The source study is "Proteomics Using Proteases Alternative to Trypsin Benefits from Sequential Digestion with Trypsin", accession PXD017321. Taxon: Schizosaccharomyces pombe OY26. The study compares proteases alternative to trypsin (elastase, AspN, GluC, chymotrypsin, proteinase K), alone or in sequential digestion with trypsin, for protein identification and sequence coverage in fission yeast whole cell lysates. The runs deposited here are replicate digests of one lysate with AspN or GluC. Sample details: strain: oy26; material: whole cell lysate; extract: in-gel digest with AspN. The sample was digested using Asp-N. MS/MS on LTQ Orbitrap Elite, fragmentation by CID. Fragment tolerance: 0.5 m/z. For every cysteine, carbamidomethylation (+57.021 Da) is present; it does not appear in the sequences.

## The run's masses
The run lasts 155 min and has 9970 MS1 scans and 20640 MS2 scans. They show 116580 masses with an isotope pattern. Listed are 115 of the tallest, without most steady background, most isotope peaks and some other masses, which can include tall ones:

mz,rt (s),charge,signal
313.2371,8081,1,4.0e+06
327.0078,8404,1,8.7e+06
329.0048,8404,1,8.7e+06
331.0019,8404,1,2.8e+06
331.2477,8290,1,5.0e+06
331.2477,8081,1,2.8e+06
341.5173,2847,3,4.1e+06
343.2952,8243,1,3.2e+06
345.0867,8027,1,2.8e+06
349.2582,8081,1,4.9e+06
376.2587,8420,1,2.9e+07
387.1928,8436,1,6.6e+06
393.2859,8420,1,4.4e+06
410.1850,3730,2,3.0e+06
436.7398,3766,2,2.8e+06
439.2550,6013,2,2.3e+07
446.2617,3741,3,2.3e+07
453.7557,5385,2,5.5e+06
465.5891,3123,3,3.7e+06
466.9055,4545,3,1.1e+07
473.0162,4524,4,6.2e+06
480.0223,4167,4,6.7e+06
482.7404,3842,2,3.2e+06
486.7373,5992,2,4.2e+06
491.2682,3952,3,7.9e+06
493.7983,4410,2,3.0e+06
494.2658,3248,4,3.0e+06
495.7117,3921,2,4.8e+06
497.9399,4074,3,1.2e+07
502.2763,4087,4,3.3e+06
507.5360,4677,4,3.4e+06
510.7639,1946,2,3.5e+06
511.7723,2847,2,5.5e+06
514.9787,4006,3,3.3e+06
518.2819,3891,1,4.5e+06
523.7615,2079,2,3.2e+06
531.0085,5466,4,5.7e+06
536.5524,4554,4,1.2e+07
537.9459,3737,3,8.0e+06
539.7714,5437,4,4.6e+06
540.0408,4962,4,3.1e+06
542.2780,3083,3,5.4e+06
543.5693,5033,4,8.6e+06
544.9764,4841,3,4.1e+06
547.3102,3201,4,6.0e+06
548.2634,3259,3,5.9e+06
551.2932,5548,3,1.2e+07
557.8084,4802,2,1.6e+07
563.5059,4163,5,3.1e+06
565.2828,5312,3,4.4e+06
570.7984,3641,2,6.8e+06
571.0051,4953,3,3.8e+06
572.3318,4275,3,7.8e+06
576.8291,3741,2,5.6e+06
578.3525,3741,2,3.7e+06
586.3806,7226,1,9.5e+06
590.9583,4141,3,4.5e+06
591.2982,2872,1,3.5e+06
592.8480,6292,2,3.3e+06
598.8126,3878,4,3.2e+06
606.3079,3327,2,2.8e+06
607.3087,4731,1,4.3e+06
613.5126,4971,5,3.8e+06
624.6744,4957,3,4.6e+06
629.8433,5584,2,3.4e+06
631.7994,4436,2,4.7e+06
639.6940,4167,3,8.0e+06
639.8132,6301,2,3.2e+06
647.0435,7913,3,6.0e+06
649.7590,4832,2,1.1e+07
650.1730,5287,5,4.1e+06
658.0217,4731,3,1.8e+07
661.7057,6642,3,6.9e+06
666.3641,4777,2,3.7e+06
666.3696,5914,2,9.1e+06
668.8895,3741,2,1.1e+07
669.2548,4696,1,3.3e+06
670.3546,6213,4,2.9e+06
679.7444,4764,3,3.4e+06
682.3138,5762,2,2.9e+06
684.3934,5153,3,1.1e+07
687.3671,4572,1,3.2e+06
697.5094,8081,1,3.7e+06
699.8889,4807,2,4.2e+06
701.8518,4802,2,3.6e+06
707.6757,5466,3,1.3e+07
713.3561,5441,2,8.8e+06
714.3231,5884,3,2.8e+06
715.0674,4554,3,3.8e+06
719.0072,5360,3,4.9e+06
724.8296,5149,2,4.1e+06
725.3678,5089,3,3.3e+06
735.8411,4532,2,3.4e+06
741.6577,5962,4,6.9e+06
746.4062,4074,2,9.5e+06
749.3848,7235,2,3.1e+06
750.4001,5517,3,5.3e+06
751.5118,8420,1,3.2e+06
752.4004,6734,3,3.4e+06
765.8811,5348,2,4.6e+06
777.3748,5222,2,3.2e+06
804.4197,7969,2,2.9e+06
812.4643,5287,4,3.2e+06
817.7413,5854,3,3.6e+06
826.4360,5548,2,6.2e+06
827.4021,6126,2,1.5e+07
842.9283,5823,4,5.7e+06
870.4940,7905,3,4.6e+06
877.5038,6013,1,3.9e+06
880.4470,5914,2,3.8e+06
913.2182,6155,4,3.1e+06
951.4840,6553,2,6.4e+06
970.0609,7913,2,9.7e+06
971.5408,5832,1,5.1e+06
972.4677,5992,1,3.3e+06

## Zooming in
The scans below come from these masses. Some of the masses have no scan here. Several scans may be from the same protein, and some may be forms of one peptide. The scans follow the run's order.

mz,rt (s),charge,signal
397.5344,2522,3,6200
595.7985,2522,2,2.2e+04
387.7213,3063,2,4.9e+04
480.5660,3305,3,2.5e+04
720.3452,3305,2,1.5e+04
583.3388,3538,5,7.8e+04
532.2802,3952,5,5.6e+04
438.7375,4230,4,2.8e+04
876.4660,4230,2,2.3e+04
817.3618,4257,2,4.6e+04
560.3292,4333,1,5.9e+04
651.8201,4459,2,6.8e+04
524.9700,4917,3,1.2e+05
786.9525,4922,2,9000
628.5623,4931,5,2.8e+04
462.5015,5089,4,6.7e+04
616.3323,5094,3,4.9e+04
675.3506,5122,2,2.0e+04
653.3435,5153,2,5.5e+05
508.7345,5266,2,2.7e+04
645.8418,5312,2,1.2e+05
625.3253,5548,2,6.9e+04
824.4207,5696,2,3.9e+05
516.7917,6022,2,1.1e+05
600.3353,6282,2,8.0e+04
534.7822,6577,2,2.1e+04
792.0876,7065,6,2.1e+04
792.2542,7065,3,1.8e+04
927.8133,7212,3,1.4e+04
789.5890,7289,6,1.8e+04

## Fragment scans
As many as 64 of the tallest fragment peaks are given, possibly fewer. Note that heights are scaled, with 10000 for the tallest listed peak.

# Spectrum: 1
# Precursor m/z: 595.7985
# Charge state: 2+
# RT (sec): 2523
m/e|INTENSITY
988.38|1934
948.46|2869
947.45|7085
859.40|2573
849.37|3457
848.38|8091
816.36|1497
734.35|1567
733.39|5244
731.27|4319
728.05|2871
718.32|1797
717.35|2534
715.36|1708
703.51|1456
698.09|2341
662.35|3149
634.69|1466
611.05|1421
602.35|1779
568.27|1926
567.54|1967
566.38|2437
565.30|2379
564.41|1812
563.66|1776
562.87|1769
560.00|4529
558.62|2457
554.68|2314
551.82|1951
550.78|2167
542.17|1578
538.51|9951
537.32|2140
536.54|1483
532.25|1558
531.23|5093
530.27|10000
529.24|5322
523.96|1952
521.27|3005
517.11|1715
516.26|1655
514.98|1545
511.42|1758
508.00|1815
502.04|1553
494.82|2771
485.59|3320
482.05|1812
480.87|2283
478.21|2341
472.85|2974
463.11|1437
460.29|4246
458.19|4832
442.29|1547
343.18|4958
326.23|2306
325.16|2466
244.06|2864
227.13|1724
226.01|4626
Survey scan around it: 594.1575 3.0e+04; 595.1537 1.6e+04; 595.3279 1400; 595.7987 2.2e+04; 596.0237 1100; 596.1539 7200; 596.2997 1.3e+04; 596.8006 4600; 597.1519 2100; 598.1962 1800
Best candidate: DKVDASDKEAI, probability 99%
Protein: Probable heat shock protein ssa1 (ssa1, Q10265)
Ion assignments: b10++ 530.27; y10++ 538.51; y8+ 848.38; y9+ 947.45; b5+ 529.24; y7+ 733.39; b3+ 343.18; b4+ 458.19; b2-H2O+ 226.01; b7+ 731.27; y4+ 460.29; y8+ iso1 849.37; y6+ 662.35; y9+ iso1 948.46; b2+ 244.06; b8+ 859.40; b3-H2O+ 325.16; b9+ 988.38; y7-H2O+ 715.36; y7+ iso1 734.35; y4-H2O+ 442.29

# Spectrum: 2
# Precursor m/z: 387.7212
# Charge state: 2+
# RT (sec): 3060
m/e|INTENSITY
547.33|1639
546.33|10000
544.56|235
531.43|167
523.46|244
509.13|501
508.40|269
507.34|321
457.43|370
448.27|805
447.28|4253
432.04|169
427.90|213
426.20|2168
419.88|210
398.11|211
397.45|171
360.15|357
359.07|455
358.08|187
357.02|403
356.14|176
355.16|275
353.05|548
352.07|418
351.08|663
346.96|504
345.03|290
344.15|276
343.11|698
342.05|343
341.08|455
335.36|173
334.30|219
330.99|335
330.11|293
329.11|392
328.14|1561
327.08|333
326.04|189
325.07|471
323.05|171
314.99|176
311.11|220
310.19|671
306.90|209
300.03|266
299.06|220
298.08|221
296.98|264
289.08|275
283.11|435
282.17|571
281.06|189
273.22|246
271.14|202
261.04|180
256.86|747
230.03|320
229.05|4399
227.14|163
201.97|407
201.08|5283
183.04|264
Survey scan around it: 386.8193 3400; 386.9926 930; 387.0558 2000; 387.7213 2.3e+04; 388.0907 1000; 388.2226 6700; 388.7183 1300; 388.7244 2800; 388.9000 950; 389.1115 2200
Best candidate: DLVSNVK, probability 80%
Protein: UPF0744 protein C106.03 (SPBC106.03, Q9URV8), if the peptide is right
Ion assignments: y5+ 546.33; a2+ 201.08; b2+ 229.05; y4+ 447.28; y5+ iso1 547.33; b3+ 328.14; y4+ iso1 448.27; b3-H2O+ 310.19

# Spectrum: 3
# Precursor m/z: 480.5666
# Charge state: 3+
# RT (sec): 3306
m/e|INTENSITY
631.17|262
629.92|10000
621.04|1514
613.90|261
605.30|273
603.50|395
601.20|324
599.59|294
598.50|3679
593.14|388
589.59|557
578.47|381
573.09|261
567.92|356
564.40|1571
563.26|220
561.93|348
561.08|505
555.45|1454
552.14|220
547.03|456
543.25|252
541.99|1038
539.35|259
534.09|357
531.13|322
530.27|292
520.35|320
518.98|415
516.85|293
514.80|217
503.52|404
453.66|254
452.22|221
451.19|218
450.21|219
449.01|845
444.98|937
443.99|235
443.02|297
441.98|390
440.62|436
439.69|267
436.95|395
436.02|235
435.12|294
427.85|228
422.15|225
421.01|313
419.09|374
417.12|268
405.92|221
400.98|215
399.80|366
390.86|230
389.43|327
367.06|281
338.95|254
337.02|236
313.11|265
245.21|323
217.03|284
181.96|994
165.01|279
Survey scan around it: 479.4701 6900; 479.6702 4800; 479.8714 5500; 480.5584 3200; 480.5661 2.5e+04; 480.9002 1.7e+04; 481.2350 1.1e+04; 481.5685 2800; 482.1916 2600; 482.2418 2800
Best candidate: DKNNEKITPSMY, probability 98%
Protein: Deoxyhypusine hydroxylase (lia1, Q9P6K9)
Ion assignments: b11++ 629.92; y10++ or y5+ 598.50; b10++ 564.40; b10-H2O++ 555.45; y9++ 541.99; y1+ 181.96; b5+ 601.20; y2+ 313.11

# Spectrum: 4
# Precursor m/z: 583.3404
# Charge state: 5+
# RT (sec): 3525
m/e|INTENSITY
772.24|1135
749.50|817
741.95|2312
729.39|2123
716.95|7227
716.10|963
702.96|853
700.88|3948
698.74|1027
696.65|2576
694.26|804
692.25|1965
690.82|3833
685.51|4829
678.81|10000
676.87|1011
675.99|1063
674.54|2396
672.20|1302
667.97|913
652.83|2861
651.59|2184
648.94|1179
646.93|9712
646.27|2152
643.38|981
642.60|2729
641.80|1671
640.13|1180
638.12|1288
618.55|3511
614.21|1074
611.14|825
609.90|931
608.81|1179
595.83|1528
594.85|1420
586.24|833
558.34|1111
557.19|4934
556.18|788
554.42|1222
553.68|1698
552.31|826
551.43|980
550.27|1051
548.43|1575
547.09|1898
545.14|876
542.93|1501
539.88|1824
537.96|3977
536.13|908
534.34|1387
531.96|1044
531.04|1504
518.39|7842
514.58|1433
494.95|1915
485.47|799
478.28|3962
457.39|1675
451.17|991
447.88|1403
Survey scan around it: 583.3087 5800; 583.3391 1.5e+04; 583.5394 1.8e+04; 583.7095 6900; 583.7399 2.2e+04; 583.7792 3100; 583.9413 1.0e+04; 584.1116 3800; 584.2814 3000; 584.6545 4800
Best candidate: DSKLREDLERLKKIQTHRGLRHAL, probability 50%; or SKLREDLERLKKIQTHRGLRHALD, probability 45%
Protein: Small ribosomal subunit protein uS13A (rps1801, P0CT66), if the peptide is right
Ion assignments, taking the likeliest candidate: y4-H2O+ 478.28; y17+++ 690.82; b15+++ 618.55; b6+ 729.39

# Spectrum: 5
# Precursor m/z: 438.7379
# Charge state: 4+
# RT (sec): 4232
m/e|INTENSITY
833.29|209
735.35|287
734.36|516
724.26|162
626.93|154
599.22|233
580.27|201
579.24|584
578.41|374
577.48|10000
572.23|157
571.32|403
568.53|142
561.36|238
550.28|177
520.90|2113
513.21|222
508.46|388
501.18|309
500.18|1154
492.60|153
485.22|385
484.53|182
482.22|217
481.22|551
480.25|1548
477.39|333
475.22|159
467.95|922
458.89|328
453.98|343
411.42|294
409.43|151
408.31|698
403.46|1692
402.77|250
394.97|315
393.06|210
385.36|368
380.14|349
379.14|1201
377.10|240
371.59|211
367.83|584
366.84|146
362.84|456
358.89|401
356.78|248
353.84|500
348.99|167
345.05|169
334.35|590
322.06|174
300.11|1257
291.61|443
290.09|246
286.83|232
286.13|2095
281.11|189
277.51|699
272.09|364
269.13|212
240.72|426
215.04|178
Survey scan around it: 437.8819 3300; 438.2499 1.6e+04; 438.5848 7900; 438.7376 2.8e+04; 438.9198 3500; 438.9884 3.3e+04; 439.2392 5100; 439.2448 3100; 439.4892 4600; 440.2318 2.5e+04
Best candidate: DRNNVITYLKKATSE, probability 90%
Protein: Cytochrome c (cyc1, P00046)
Ion assignments: y10++ 577.48; y9++ 520.90; b5++ 300.11; b4+ 500.18; b2+ 272.09; b4+ iso1 501.18; b5+ 599.22

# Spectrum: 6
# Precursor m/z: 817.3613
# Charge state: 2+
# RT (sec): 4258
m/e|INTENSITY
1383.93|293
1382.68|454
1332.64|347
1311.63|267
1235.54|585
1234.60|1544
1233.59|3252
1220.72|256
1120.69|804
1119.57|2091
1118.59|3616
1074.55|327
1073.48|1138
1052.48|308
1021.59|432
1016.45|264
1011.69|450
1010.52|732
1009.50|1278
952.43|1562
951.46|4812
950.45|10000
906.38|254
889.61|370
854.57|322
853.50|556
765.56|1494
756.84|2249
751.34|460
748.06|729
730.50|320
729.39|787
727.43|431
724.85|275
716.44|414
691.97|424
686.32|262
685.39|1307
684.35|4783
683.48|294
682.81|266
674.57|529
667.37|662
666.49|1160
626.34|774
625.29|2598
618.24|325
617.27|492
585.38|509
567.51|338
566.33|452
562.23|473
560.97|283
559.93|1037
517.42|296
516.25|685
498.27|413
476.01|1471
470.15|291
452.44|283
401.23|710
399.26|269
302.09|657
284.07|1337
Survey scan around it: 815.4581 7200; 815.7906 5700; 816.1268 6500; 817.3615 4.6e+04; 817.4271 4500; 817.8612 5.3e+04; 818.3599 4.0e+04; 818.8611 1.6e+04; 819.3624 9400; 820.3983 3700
Best candidate: DSVVDPAPPMPDHEQ, probability 99%
Protein: Deoxyhypusine hydroxylase (lia1, Q9P6K9)
Ion assignments: y8+ 950.45; y8+ iso1 951.46; b7+ 684.35; y10+ 1118.59; y11+ 1233.59; y5+ 625.29; y10+ iso1 1119.57; y11+ iso1 1234.60; y8++ 476.01; b3-H2O+ 284.07; b7+ iso1 685.39; b10+ 1009.50; y10++ 559.93; y5+ iso1 626.34; b10+ iso1 1010.52; b4+ 401.23; b5+ 516.25; b3+ 302.09; y7+ 853.50; a6+ 585.38; y11++ 617.27; y9+ 1021.59; y13++ 716.44; b5-H2O+ 498.27; y12+ 1332.64; y7+ iso1 854.57; b5+ iso1 517.42

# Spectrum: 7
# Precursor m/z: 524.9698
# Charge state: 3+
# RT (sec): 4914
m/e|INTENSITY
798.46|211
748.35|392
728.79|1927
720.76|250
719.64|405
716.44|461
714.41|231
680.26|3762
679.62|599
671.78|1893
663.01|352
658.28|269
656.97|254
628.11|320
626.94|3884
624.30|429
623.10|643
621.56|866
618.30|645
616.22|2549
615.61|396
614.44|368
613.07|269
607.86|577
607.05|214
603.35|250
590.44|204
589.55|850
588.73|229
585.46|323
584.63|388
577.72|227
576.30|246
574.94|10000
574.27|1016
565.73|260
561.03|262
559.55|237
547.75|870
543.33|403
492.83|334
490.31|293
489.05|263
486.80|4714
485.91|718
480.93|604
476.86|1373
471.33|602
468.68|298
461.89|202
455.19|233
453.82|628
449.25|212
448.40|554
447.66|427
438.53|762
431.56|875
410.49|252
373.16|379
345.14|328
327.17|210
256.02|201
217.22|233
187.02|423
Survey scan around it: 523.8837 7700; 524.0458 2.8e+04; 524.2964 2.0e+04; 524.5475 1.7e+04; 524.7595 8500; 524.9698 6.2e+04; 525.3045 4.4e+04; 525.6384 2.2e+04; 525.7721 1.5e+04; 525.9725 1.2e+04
Best candidate: DVKSEVAKLRSEIV, probability 99%
Protein: Deoxyhypusine hydroxylase (lia1, Q9P6K9)
Ion assignments: y13+++ 486.80; y12++ 680.26; y11++ 616.22; b13++ 728.79; b12++ 671.78; b9-H2O++ 476.86; y6+ 716.44; b6+ 658.28; y5+ 603.35

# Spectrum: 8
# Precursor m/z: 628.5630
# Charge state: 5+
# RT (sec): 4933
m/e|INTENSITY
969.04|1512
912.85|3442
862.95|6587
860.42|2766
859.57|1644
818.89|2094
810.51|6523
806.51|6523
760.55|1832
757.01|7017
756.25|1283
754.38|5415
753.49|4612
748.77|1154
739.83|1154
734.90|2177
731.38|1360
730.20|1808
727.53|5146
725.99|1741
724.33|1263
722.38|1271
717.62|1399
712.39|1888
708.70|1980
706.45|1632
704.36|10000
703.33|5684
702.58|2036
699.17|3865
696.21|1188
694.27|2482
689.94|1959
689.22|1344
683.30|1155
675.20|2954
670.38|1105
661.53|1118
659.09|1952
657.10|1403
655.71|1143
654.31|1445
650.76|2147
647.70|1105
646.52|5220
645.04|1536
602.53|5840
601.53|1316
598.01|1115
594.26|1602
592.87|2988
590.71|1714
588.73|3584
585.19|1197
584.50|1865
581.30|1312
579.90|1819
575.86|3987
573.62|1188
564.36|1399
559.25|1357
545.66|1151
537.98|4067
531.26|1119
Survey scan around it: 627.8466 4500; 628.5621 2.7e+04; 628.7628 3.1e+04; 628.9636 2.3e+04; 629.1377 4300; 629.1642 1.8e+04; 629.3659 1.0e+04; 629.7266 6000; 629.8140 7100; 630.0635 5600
Best candidate: DSKIDKSSVNEIVLVGGSTRIPRIQKLVS, probability 90%
Protein: Probable heat shock protein ssa1 (ssa1, Q10265)
Ion assignments: b11++ 602.53; b10++ or y15+++ 537.98; b5+ 559.25; b6-NH3+ or y6-NH3+ 670.38

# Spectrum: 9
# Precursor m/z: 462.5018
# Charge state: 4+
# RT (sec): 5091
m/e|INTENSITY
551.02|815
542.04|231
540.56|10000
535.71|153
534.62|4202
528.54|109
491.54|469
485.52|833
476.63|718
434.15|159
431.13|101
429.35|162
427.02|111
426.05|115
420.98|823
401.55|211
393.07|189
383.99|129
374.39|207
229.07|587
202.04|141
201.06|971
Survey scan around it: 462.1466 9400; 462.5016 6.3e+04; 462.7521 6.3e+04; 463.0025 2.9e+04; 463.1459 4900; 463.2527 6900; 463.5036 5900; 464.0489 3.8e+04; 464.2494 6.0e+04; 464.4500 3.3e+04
Best candidate: DLFRNTMEPVEKVLR, probability 90%
Protein: Probable heat shock protein ssa1 (ssa1, Q10265)
Ion assignments: y13+++ 540.56; a2+ 201.06; y8++ 485.52; y7++ 420.98; y9++ 551.02; b2+ 229.07; y12+++ 491.54; y9-H2O++ 542.04; y10+++ 401.55; b6++ 374.39

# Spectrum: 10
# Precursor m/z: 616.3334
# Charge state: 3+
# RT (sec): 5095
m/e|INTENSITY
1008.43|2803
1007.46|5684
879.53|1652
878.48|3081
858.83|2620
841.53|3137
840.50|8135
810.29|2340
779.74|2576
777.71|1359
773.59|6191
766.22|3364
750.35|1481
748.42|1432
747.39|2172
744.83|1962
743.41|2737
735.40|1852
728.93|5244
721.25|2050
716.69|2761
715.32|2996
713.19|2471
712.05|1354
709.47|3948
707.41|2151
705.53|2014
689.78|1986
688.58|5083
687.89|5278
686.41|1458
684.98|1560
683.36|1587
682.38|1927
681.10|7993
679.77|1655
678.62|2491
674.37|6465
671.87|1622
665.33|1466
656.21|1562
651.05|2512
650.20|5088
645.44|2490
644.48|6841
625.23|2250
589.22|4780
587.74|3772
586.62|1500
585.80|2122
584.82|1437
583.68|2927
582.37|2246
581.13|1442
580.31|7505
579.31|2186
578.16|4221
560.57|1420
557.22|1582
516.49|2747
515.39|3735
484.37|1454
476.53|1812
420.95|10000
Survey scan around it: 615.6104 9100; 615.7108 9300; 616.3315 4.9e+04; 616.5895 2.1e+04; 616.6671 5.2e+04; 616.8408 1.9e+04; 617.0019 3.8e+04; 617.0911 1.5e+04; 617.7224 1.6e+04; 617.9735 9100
Best candidate: DLFRNTMEPVEKVLR, probability 99%
Protein: Probable heat shock protein ssa1 (ssa1, Q10265)
Ion assignments: y7++ 420.95; y7+ 840.50; y5+ 644.48; b8+ 1007.46; y14+++ 578.16; y4+ 515.39; y7+ iso1 841.53; b7+ 878.48; b8+ iso1 1008.43; y6+ 743.41; y5+ iso1 645.44; b6+ 747.39; b7+ iso1 879.53

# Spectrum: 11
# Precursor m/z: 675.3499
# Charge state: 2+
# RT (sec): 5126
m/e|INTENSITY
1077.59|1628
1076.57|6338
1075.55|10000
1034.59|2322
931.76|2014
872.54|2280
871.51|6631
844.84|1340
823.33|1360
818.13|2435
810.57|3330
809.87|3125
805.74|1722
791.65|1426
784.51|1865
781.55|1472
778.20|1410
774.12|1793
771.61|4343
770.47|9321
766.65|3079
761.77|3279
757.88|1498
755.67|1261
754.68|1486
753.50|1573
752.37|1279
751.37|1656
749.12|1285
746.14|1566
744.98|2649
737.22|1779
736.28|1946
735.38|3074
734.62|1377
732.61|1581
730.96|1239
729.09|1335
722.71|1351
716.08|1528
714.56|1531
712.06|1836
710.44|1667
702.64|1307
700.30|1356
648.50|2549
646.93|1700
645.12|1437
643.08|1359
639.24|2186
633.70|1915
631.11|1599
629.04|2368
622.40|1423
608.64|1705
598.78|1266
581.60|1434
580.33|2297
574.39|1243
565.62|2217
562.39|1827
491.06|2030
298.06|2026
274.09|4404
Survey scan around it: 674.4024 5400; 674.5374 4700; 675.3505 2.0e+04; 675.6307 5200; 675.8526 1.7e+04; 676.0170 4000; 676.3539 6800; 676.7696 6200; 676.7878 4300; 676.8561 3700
Best candidate: DSLYTPIENIGK, probability 80%
Protein: UPF0744 protein C106.03 (SPBC106.03, Q9URV8), if the peptide is right
Ion assignments: y7+ 770.47; y8+ 871.51; y7+ iso1 771.61; y9+ 1034.59; b5+ 580.33; y8+ iso1 872.54; b3-H2O+ 298.06; b5-H2O+ 562.39; y10++ 574.39

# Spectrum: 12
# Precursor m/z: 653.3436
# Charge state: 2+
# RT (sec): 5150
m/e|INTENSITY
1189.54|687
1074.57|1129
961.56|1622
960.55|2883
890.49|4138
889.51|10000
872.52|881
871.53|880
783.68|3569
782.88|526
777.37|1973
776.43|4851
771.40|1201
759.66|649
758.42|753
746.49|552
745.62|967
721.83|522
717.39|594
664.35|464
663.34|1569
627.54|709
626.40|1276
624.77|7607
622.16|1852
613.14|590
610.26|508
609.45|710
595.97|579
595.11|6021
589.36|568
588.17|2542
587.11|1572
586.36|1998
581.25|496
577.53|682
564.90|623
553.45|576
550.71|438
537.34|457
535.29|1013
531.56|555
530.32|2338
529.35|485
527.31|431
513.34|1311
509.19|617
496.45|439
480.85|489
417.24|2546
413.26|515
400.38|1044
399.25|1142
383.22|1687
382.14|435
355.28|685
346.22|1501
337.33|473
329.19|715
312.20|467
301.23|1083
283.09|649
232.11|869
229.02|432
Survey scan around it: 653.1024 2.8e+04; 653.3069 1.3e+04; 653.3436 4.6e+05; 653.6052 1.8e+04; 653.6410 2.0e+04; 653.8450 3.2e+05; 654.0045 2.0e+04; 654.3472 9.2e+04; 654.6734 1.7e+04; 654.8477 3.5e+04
Best candidate: DGKSFQLLANNV, probability 99%
Protein: Small ribosomal subunit protein uS13A (rps1801, P0CT66)
Ion assignments: b8+ 889.51; b11++ 595.11; b7+ 776.43; b8+ iso1 890.49; b9+ 960.55; y4+ 417.24; y5+ 530.32; b7+ iso1 777.37; b9+ iso1 961.56; b6+ 663.34; y3+ 346.22; y5-NH3+ 513.34; y6-NH3+ 626.40; y7+ 771.40; y4-H2O+ 399.25; b10+ 1074.57; b3+ 301.23; b5+ 535.29; b8-NH3+ 872.52; b8-H2O+ 871.53; y2+ 232.11; b7-H2O+ 758.42; y3-NH3+ 329.19; b3-H2O+ 283.09; b6+ iso1 664.35

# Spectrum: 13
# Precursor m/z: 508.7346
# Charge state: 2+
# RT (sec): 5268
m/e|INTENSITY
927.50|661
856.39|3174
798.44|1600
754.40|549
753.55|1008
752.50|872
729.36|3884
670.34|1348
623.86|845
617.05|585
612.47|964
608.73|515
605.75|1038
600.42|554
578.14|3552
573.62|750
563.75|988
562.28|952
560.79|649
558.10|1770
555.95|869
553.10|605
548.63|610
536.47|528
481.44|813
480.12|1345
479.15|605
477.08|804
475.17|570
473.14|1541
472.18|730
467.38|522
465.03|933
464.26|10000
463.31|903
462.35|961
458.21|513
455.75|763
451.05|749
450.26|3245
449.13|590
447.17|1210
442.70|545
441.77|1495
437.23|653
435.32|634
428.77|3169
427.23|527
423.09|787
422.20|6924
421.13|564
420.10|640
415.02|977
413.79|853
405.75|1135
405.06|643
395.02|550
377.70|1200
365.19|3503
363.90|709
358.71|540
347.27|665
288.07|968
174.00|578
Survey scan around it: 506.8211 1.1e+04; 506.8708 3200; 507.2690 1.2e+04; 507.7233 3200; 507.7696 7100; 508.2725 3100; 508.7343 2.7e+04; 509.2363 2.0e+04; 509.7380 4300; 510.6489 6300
Best candidate: (ac)-MNPERWAA, probability 99%
Protein: UPF0744 protein C106.03 (SPBC106.03, Q9URV8)
Ion assignments: b7++ 464.26; y7++ 422.20; y6+ 729.36; y6++ 365.19; b6+ 856.39; b6++ 428.77; b5+ 670.34; b2+ 288.07; y3+ 347.27; b7+ 927.50; b1+ 174.00

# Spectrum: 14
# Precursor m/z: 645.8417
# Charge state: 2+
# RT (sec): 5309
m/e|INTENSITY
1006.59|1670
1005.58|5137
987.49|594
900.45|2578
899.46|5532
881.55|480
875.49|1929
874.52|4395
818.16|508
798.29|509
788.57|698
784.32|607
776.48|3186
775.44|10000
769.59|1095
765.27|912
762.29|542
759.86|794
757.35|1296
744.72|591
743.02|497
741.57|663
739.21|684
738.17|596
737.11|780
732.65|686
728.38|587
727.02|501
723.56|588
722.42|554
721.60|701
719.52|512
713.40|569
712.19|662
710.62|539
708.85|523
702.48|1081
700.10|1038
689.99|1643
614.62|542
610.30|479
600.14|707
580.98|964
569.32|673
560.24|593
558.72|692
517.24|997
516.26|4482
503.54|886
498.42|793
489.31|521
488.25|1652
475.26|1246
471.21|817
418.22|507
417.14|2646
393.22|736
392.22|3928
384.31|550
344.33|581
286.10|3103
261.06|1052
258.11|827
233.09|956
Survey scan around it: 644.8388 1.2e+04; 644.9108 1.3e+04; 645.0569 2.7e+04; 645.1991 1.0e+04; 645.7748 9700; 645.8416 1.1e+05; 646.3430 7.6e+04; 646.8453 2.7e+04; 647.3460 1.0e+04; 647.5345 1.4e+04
Best candidate: DGIMVKPGTPYL, probability 98%
Protein: Delta-aminolevulinic acid dehydratase (hem2, P78974)
Ion assignments: y7+ 775.44; b9+ 899.46; y9+ 1005.58; b5+ 516.26; y8+ 874.52; y3+ 392.22; y7+ iso1 776.48; b3+ 286.10; b4+ 417.14; b9+ iso1 900.45; y8+ iso1 875.49; y9+ iso1 1006.59; a5+ 488.25; y7-H2O+ 757.35; y4-H2O+ 475.26; b5+ iso1 517.24; y9++ 503.54; a3+ 258.11; y3+ iso1 393.22; y9-H2O+ 987.49; b8+ 798.29; b4+ iso1 418.22; b9-H2O+ 881.55

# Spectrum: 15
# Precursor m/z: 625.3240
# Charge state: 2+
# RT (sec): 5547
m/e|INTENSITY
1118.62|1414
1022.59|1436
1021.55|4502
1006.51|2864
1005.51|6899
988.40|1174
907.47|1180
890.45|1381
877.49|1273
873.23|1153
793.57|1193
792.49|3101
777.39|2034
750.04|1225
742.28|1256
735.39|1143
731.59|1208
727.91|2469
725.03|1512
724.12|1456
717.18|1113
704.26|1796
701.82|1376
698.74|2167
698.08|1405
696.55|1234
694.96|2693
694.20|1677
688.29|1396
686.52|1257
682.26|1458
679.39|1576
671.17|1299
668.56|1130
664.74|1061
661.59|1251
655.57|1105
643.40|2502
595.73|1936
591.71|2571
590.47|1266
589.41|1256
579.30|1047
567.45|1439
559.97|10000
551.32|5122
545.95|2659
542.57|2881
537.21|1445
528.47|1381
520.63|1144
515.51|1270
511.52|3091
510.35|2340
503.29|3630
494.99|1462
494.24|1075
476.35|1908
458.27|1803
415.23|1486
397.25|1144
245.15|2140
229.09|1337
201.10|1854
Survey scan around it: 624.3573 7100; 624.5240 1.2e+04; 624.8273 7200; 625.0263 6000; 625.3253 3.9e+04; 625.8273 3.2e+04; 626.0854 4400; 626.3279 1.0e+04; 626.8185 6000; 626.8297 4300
Best candidate: DINDGKSFQLL, probability 99%
Protein: Small ribosomal subunit protein uS13A (rps1801, P0CT66)
Ion assignments: b10++ 559.97; b9+ 1005.51; y9+ 1021.55; b9++ or y4-NH3+ 503.29; y7+ 792.49; y9++ 511.52; b9+ iso1 1006.51; b6+ 643.40; y2+ 245.15; a2+ 201.10; b4+ 458.27; y9+ iso1 1022.59; b10+ 1118.62; y8-NH3+ 890.45; b2+ 229.09; b8+ 877.49; y5-H2O+ 589.41; y7+ iso1 793.57; y8+ 907.47; y6+ 735.39

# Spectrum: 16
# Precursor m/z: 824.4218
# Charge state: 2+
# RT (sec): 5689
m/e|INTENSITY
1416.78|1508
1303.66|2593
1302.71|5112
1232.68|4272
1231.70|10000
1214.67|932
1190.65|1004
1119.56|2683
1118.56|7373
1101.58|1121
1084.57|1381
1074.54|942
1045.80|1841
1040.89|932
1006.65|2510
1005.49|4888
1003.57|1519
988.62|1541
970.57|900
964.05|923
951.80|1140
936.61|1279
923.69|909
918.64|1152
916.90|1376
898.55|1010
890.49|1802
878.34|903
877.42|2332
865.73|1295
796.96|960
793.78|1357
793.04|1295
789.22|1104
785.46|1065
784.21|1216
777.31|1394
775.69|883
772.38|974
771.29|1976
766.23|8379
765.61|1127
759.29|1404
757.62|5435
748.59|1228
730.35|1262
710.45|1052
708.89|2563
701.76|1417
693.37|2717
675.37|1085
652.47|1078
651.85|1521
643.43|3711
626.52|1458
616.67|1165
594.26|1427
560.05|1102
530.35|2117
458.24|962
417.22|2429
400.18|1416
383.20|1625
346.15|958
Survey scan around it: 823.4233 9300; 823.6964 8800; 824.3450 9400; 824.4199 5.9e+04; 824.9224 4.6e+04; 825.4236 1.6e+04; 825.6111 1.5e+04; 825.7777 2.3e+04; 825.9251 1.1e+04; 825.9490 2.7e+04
Against scan 12, this peptide measures about 342.16 Da heavier. Recurring here: that scan's y3+, y4+ and y5+. Shifted by that mass: that scan's b5+ to 877.42 (b8+ here), b7+ to 1118.56 (b10+ here), b8+ to 1231.70 (b11+ here), b9+ to 1302.71 (b12+ here), b10+ to 1416.78 (b13+ here).
Best candidate: DINDGKSFQLLANNV, probability 99%
Protein: Small ribosomal subunit protein uS13A (rps1801, P0CT66)
Ion assignments: b11+ 1231.70; b10+ 1118.56; b12+ 1302.71; y9+ or b9+ 1005.49; b11+ iso1 1232.68; y6+ 643.43; b10+ iso1 1119.56; b12+ iso1 1303.66; y4+ 417.22; b8+ 877.42; y5+ 530.35; b13+ 1416.78; y4-NH3+ 400.18; b7+ 730.35; y8+ 918.64; b10-NH3+ 1101.58; y13++ 710.45; y11+ 1190.65; b4+ 458.24; y3+ 346.15; b11-NH3+ 1214.67; b8+ iso1 878.34

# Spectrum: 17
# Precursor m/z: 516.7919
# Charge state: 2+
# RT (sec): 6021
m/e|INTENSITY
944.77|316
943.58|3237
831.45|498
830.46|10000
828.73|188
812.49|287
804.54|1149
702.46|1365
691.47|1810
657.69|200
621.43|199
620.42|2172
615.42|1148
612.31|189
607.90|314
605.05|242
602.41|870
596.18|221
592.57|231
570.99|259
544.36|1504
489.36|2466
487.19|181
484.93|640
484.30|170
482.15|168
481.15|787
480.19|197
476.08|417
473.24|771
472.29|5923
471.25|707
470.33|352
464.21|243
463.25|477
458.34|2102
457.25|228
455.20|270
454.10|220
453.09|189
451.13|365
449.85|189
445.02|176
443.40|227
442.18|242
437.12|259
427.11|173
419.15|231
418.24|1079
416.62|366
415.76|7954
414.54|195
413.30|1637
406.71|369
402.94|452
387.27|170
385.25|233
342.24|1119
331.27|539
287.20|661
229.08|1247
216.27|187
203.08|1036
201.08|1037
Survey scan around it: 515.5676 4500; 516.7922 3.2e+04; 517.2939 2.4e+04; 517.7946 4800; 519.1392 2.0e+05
Best candidate: DILAMASKLA, probability 99%
Protein: Delta-aminolevulinic acid dehydratase (hem2, P78974)
Ion assignments: b8+ 830.46; b8++ 415.76; b9++ or y5-NH3+ 472.29; b9+ 943.58; y5+ 489.36; y6+ 620.42; y7+ 691.47; b4+ 413.30; b5+ 544.36; b7+ 702.46; b2+ 229.08; y8+ 804.54; b6+ 615.42; b3+ 342.24; y4+ 418.24; a2+ 201.08; y2+ 203.08; y6-H2O+ 602.41; y5-H2O+ 471.25; y3+ 331.27; b8+ iso1 831.45; y8++ 402.94; b9+ iso1 944.77; b8-H2O+ 812.49; a4+ 385.25; y4+ iso1 419.15; y6+ iso1 621.43

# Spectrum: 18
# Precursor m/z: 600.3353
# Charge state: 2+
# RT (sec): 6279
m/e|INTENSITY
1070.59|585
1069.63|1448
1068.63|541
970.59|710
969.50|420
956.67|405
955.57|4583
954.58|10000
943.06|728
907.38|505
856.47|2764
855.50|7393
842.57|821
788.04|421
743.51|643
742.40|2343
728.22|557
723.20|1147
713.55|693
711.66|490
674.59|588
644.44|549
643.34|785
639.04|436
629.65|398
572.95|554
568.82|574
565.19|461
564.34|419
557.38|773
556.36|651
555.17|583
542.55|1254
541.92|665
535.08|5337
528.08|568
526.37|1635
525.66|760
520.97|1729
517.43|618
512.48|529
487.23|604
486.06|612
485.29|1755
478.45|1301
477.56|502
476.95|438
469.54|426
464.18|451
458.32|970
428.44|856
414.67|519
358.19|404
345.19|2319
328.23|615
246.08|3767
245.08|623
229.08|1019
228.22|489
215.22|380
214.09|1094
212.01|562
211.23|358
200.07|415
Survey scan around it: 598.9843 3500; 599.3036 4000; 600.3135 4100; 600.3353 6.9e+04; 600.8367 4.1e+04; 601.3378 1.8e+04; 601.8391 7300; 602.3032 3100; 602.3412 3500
Best candidate: DELERVLVNL, probability 99%
Protein: Deoxyhypusine hydroxylase (lia1, Q9P6K9)
Ion assignments: b8+ 954.58; b7+ 855.50; b9++ 535.08; y8+ 955.57; y2+ 246.08; b7+ iso1 856.47; b6+ 742.40; y3+ 345.19; y8++ 478.45; y2-NH3+ 229.08; y4+ 458.32; b7++ 428.44; y7+ 842.57; b5+ 643.34; y5+ 557.38; y6+ 713.55; b6+ iso1 743.51; b2+ 245.08; y3-NH3+ 328.23; b4+ 487.23; b9+ 1068.63; y8+ iso1 956.67; b3+ 358.19

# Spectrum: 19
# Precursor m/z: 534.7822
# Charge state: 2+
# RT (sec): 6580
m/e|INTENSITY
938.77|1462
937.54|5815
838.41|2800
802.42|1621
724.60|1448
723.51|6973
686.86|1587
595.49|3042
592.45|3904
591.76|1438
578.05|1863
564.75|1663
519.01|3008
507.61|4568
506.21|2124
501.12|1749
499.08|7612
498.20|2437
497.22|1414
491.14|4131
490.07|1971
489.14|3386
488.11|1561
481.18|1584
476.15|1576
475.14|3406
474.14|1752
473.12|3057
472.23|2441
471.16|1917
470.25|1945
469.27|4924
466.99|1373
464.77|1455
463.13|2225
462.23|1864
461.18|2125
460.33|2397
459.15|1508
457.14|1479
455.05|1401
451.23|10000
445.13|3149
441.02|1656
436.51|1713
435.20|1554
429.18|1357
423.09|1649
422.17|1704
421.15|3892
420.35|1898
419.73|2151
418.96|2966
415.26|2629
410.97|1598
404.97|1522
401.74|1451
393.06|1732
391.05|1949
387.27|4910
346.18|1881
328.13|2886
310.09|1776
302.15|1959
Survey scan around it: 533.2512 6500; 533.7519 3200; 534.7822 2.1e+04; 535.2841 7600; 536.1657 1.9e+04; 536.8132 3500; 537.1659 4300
Best candidate: (ac)-SSEPVPQAVI, probability 55%
Protein: Deoxyhypusine hydroxylase (lia1, Q9P6K9), if the peptide is right
Ion assignments: y7+ 723.51; b9+ 937.54; b3-H2O+ 328.13; b8+ 838.41; a4+ 415.26; y3+ 302.15; b3+ 346.18; y7+ iso1 724.60

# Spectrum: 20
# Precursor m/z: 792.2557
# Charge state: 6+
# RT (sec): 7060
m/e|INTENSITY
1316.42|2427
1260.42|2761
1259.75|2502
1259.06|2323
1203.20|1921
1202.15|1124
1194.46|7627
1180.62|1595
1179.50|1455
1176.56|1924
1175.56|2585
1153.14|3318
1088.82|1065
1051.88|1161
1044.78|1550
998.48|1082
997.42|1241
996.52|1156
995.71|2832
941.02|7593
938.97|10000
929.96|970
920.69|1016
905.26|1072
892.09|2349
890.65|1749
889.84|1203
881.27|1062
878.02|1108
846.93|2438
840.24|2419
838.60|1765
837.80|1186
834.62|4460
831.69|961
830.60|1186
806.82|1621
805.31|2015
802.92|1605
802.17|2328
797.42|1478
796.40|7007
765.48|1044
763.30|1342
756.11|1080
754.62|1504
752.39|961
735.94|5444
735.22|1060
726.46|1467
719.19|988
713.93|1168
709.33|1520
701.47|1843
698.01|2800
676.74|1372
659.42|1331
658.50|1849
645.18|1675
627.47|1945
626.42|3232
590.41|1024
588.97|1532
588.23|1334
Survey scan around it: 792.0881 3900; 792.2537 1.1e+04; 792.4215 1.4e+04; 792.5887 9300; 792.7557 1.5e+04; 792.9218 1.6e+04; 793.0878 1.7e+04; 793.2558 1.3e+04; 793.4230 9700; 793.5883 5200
Best candidate: DIDM(ox)SKRAGELTTEELERIVTIIQNPSQFKIPSWFLNRQK with an M+1 precursor, probability 80%
Protein: Small ribosomal subunit protein uS13A (rps1801, P0CT66), if the peptide is right
Ion assignments: y23+++ or y15++ 938.97; y9+ 1175.56; b15++ or y13++ 846.93; b22++ 1259.06; y6+ 805.31; y9+ iso1 1176.56

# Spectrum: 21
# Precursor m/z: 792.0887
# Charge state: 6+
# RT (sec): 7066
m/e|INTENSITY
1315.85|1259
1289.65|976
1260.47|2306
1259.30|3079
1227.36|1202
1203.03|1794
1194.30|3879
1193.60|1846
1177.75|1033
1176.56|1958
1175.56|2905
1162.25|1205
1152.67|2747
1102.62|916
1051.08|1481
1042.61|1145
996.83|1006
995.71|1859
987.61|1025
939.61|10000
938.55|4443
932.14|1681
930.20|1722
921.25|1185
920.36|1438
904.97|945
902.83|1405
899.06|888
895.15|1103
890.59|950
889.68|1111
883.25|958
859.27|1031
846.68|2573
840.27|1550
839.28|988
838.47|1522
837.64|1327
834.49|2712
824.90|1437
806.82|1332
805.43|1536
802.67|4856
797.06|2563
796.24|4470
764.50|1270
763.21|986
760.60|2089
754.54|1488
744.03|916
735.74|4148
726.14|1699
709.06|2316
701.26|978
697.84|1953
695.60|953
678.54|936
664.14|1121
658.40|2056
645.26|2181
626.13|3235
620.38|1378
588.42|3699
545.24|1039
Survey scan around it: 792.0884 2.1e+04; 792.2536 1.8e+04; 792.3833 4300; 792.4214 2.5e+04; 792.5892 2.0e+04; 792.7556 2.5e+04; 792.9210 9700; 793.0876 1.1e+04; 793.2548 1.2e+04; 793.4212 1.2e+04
Best candidate: DIDM(ox)SKRAGELTTEELERIVTIIQNPSQFKIPSWFLNRQK, probability 90%
Protein: Small ribosomal subunit protein uS13A (rps1801, P0CT66)
Ion assignments: y23+++ or y15++ 938.55; y9++ 588.42; b22++ 1259.30; y9+ 1175.56; y5+ 658.40; y9+ iso1 1176.56; y16++ 995.71; y6+ 805.43; b23++ 1315.85; y4+ 545.24; b19++ or b10-NH3+ 1102.62

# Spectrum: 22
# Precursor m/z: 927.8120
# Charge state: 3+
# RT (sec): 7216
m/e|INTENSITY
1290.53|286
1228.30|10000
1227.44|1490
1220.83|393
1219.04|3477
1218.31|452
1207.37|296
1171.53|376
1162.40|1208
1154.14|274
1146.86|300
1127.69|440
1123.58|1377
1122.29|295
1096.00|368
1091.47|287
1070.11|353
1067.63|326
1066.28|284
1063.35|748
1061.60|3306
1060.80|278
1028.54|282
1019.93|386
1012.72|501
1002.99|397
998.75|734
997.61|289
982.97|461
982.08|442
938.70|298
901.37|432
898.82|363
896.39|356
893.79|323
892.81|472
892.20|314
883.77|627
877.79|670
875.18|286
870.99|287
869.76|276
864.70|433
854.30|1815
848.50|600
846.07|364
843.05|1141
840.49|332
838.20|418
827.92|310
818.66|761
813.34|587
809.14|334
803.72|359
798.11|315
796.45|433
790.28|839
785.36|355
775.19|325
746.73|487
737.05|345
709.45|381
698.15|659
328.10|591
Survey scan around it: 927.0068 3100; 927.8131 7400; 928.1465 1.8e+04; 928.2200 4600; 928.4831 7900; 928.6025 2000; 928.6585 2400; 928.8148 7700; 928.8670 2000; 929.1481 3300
Best candidate: DQQVMVRHEAAEALGALGFTESLPVL, probability 90%
Protein: Deoxyhypusine hydroxylase (lia1, Q9P6K9)
Ion assignments: b23-H2O++ or b23-NH3++ 1219.04; b16++ 854.30; b23++ 1227.44; b9+ 1123.58; b22-H2O++ 1162.40; b14++ 790.28; y3+ 328.10; b19++ 1012.72; b21++ 1127.69

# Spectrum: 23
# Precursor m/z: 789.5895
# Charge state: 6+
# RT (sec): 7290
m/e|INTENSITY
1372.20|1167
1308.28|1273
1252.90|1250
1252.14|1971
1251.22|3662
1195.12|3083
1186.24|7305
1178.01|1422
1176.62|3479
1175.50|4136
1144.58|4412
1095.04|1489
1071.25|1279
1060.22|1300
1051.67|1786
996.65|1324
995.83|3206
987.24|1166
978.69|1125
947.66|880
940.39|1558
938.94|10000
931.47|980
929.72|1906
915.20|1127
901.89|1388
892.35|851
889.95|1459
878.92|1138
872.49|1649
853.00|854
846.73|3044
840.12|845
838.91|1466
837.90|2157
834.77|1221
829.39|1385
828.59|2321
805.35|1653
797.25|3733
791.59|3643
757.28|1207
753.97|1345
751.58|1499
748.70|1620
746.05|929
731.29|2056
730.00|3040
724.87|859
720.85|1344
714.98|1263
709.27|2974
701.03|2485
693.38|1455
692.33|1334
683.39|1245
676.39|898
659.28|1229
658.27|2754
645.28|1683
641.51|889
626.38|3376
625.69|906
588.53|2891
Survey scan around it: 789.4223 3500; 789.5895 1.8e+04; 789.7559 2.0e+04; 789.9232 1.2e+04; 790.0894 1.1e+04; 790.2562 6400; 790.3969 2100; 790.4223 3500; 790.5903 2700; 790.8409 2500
Best candidate: DIDMSKRAGELTTEELERIVTIIQNPSQFKIPSWFLNRQK with an M+1 precursor, probability 85%
Protein: Small ribosomal subunit protein uS13A (rps1801, P0CT66)
Ion assignments: b20++ 1144.58; y9+ 1175.50; b22++ 1251.22; y9+ iso1 1176.62; y5+ 658.27; y6+ 805.35; y5+ iso1 659.28

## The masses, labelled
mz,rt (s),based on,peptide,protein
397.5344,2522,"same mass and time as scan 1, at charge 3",DKVDASDKEAI,ssa1
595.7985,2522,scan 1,DKVDASDKEAI,ssa1
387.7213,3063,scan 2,DLVSNVK (uncertain),"SPBC106.03, if the peptide is right"
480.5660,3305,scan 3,DKNNEKITPSMY,lia1
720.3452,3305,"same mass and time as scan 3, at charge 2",DKNNEKITPSMY,lia1
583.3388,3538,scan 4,DSKLREDLERLKKIQTHRGLRHAL (uncertain),"rps1801, if the peptide is right"
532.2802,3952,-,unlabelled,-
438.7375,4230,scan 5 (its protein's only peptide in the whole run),DRNNVITYLKKATSE,cyc1 (rests on one peptide)
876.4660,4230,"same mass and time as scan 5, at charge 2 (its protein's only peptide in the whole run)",DRNNVITYLKKATSE,cyc1 (rests on one peptide)
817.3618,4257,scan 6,DSVVDPAPPMPDHEQ,lia1
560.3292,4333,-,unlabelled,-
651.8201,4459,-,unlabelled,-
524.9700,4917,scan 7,DVKSEVAKLRSEIV,lia1
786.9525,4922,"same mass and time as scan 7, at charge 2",DVKSEVAKLRSEIV,lia1
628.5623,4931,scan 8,DSKIDKSSVNEIVLVGGSTRIPRIQKLVS,ssa1
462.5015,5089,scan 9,DLFRNTMEPVEKVLR,ssa1
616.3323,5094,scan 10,DLFRNTMEPVEKVLR,ssa1
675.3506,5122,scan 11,DSLYTPIENIGK (uncertain),"SPBC106.03, if the peptide is right"
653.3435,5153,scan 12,DGKSFQLLANNV,rps1801
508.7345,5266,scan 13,(ac)-MNPERWAA,SPBC106.03
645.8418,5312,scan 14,DGIMVKPGTPYL,hem2
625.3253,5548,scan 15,DINDGKSFQLL,rps1801
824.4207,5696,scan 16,DINDGKSFQLLANNV,rps1801
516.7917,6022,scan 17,DILAMASKLA,hem2
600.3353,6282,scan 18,DELERVLVNL,lia1
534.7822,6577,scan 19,(ac)-SSEPVPQAVI (uncertain),"lia1, if the peptide is right"
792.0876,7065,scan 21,DIDM(ox)SKRAGELTTEELERIVTIIQNPSQFKIPSWFLNRQK,rps1801
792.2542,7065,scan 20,DIDM(ox)SKRAGELTTEELERIVTIIQNPSQFKIPSWFLNRQK with an M+1 precursor (uncertain),"rps1801, if the peptide is right"
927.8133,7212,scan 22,DQQVMVRHEAAEALGALGFTESLPVL,lia1
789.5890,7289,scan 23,DIDMSKRAGELTTEELERIVTIIQNPSQFKIPSWFLNRQK with an M+1 precursor,rps1801

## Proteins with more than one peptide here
- Scans 1, 8, 9 and 10: 3 peptides of Probable heat shock protein ssa1 (ssa1, Q10265). These scans cover residues 306-349 and 558-568 of its 644 residues.
- Scans 3, 6, 7, 18 and 22: 5 peptides of Deoxyhypusine hydroxylase (lia1, Q9P6K9). These scans cover residues 12-21, 91-116 and 146-186 of its 318 residues. Scan 19 may belong here too.
- Scans 12, 15, 16, 21 and 23: 4 peptides of Small ribosomal subunit protein uS13A (rps1801, P0CT66). These scans cover residues 49-103 of its 152 residues. Scans 4 and 20 may belong here too.
- Scans 14 and 17: 2 peptides of Delta-aminolevulinic acid dehydratase (hem2, P78974). These scans cover residues 247-268 of its 329 residues.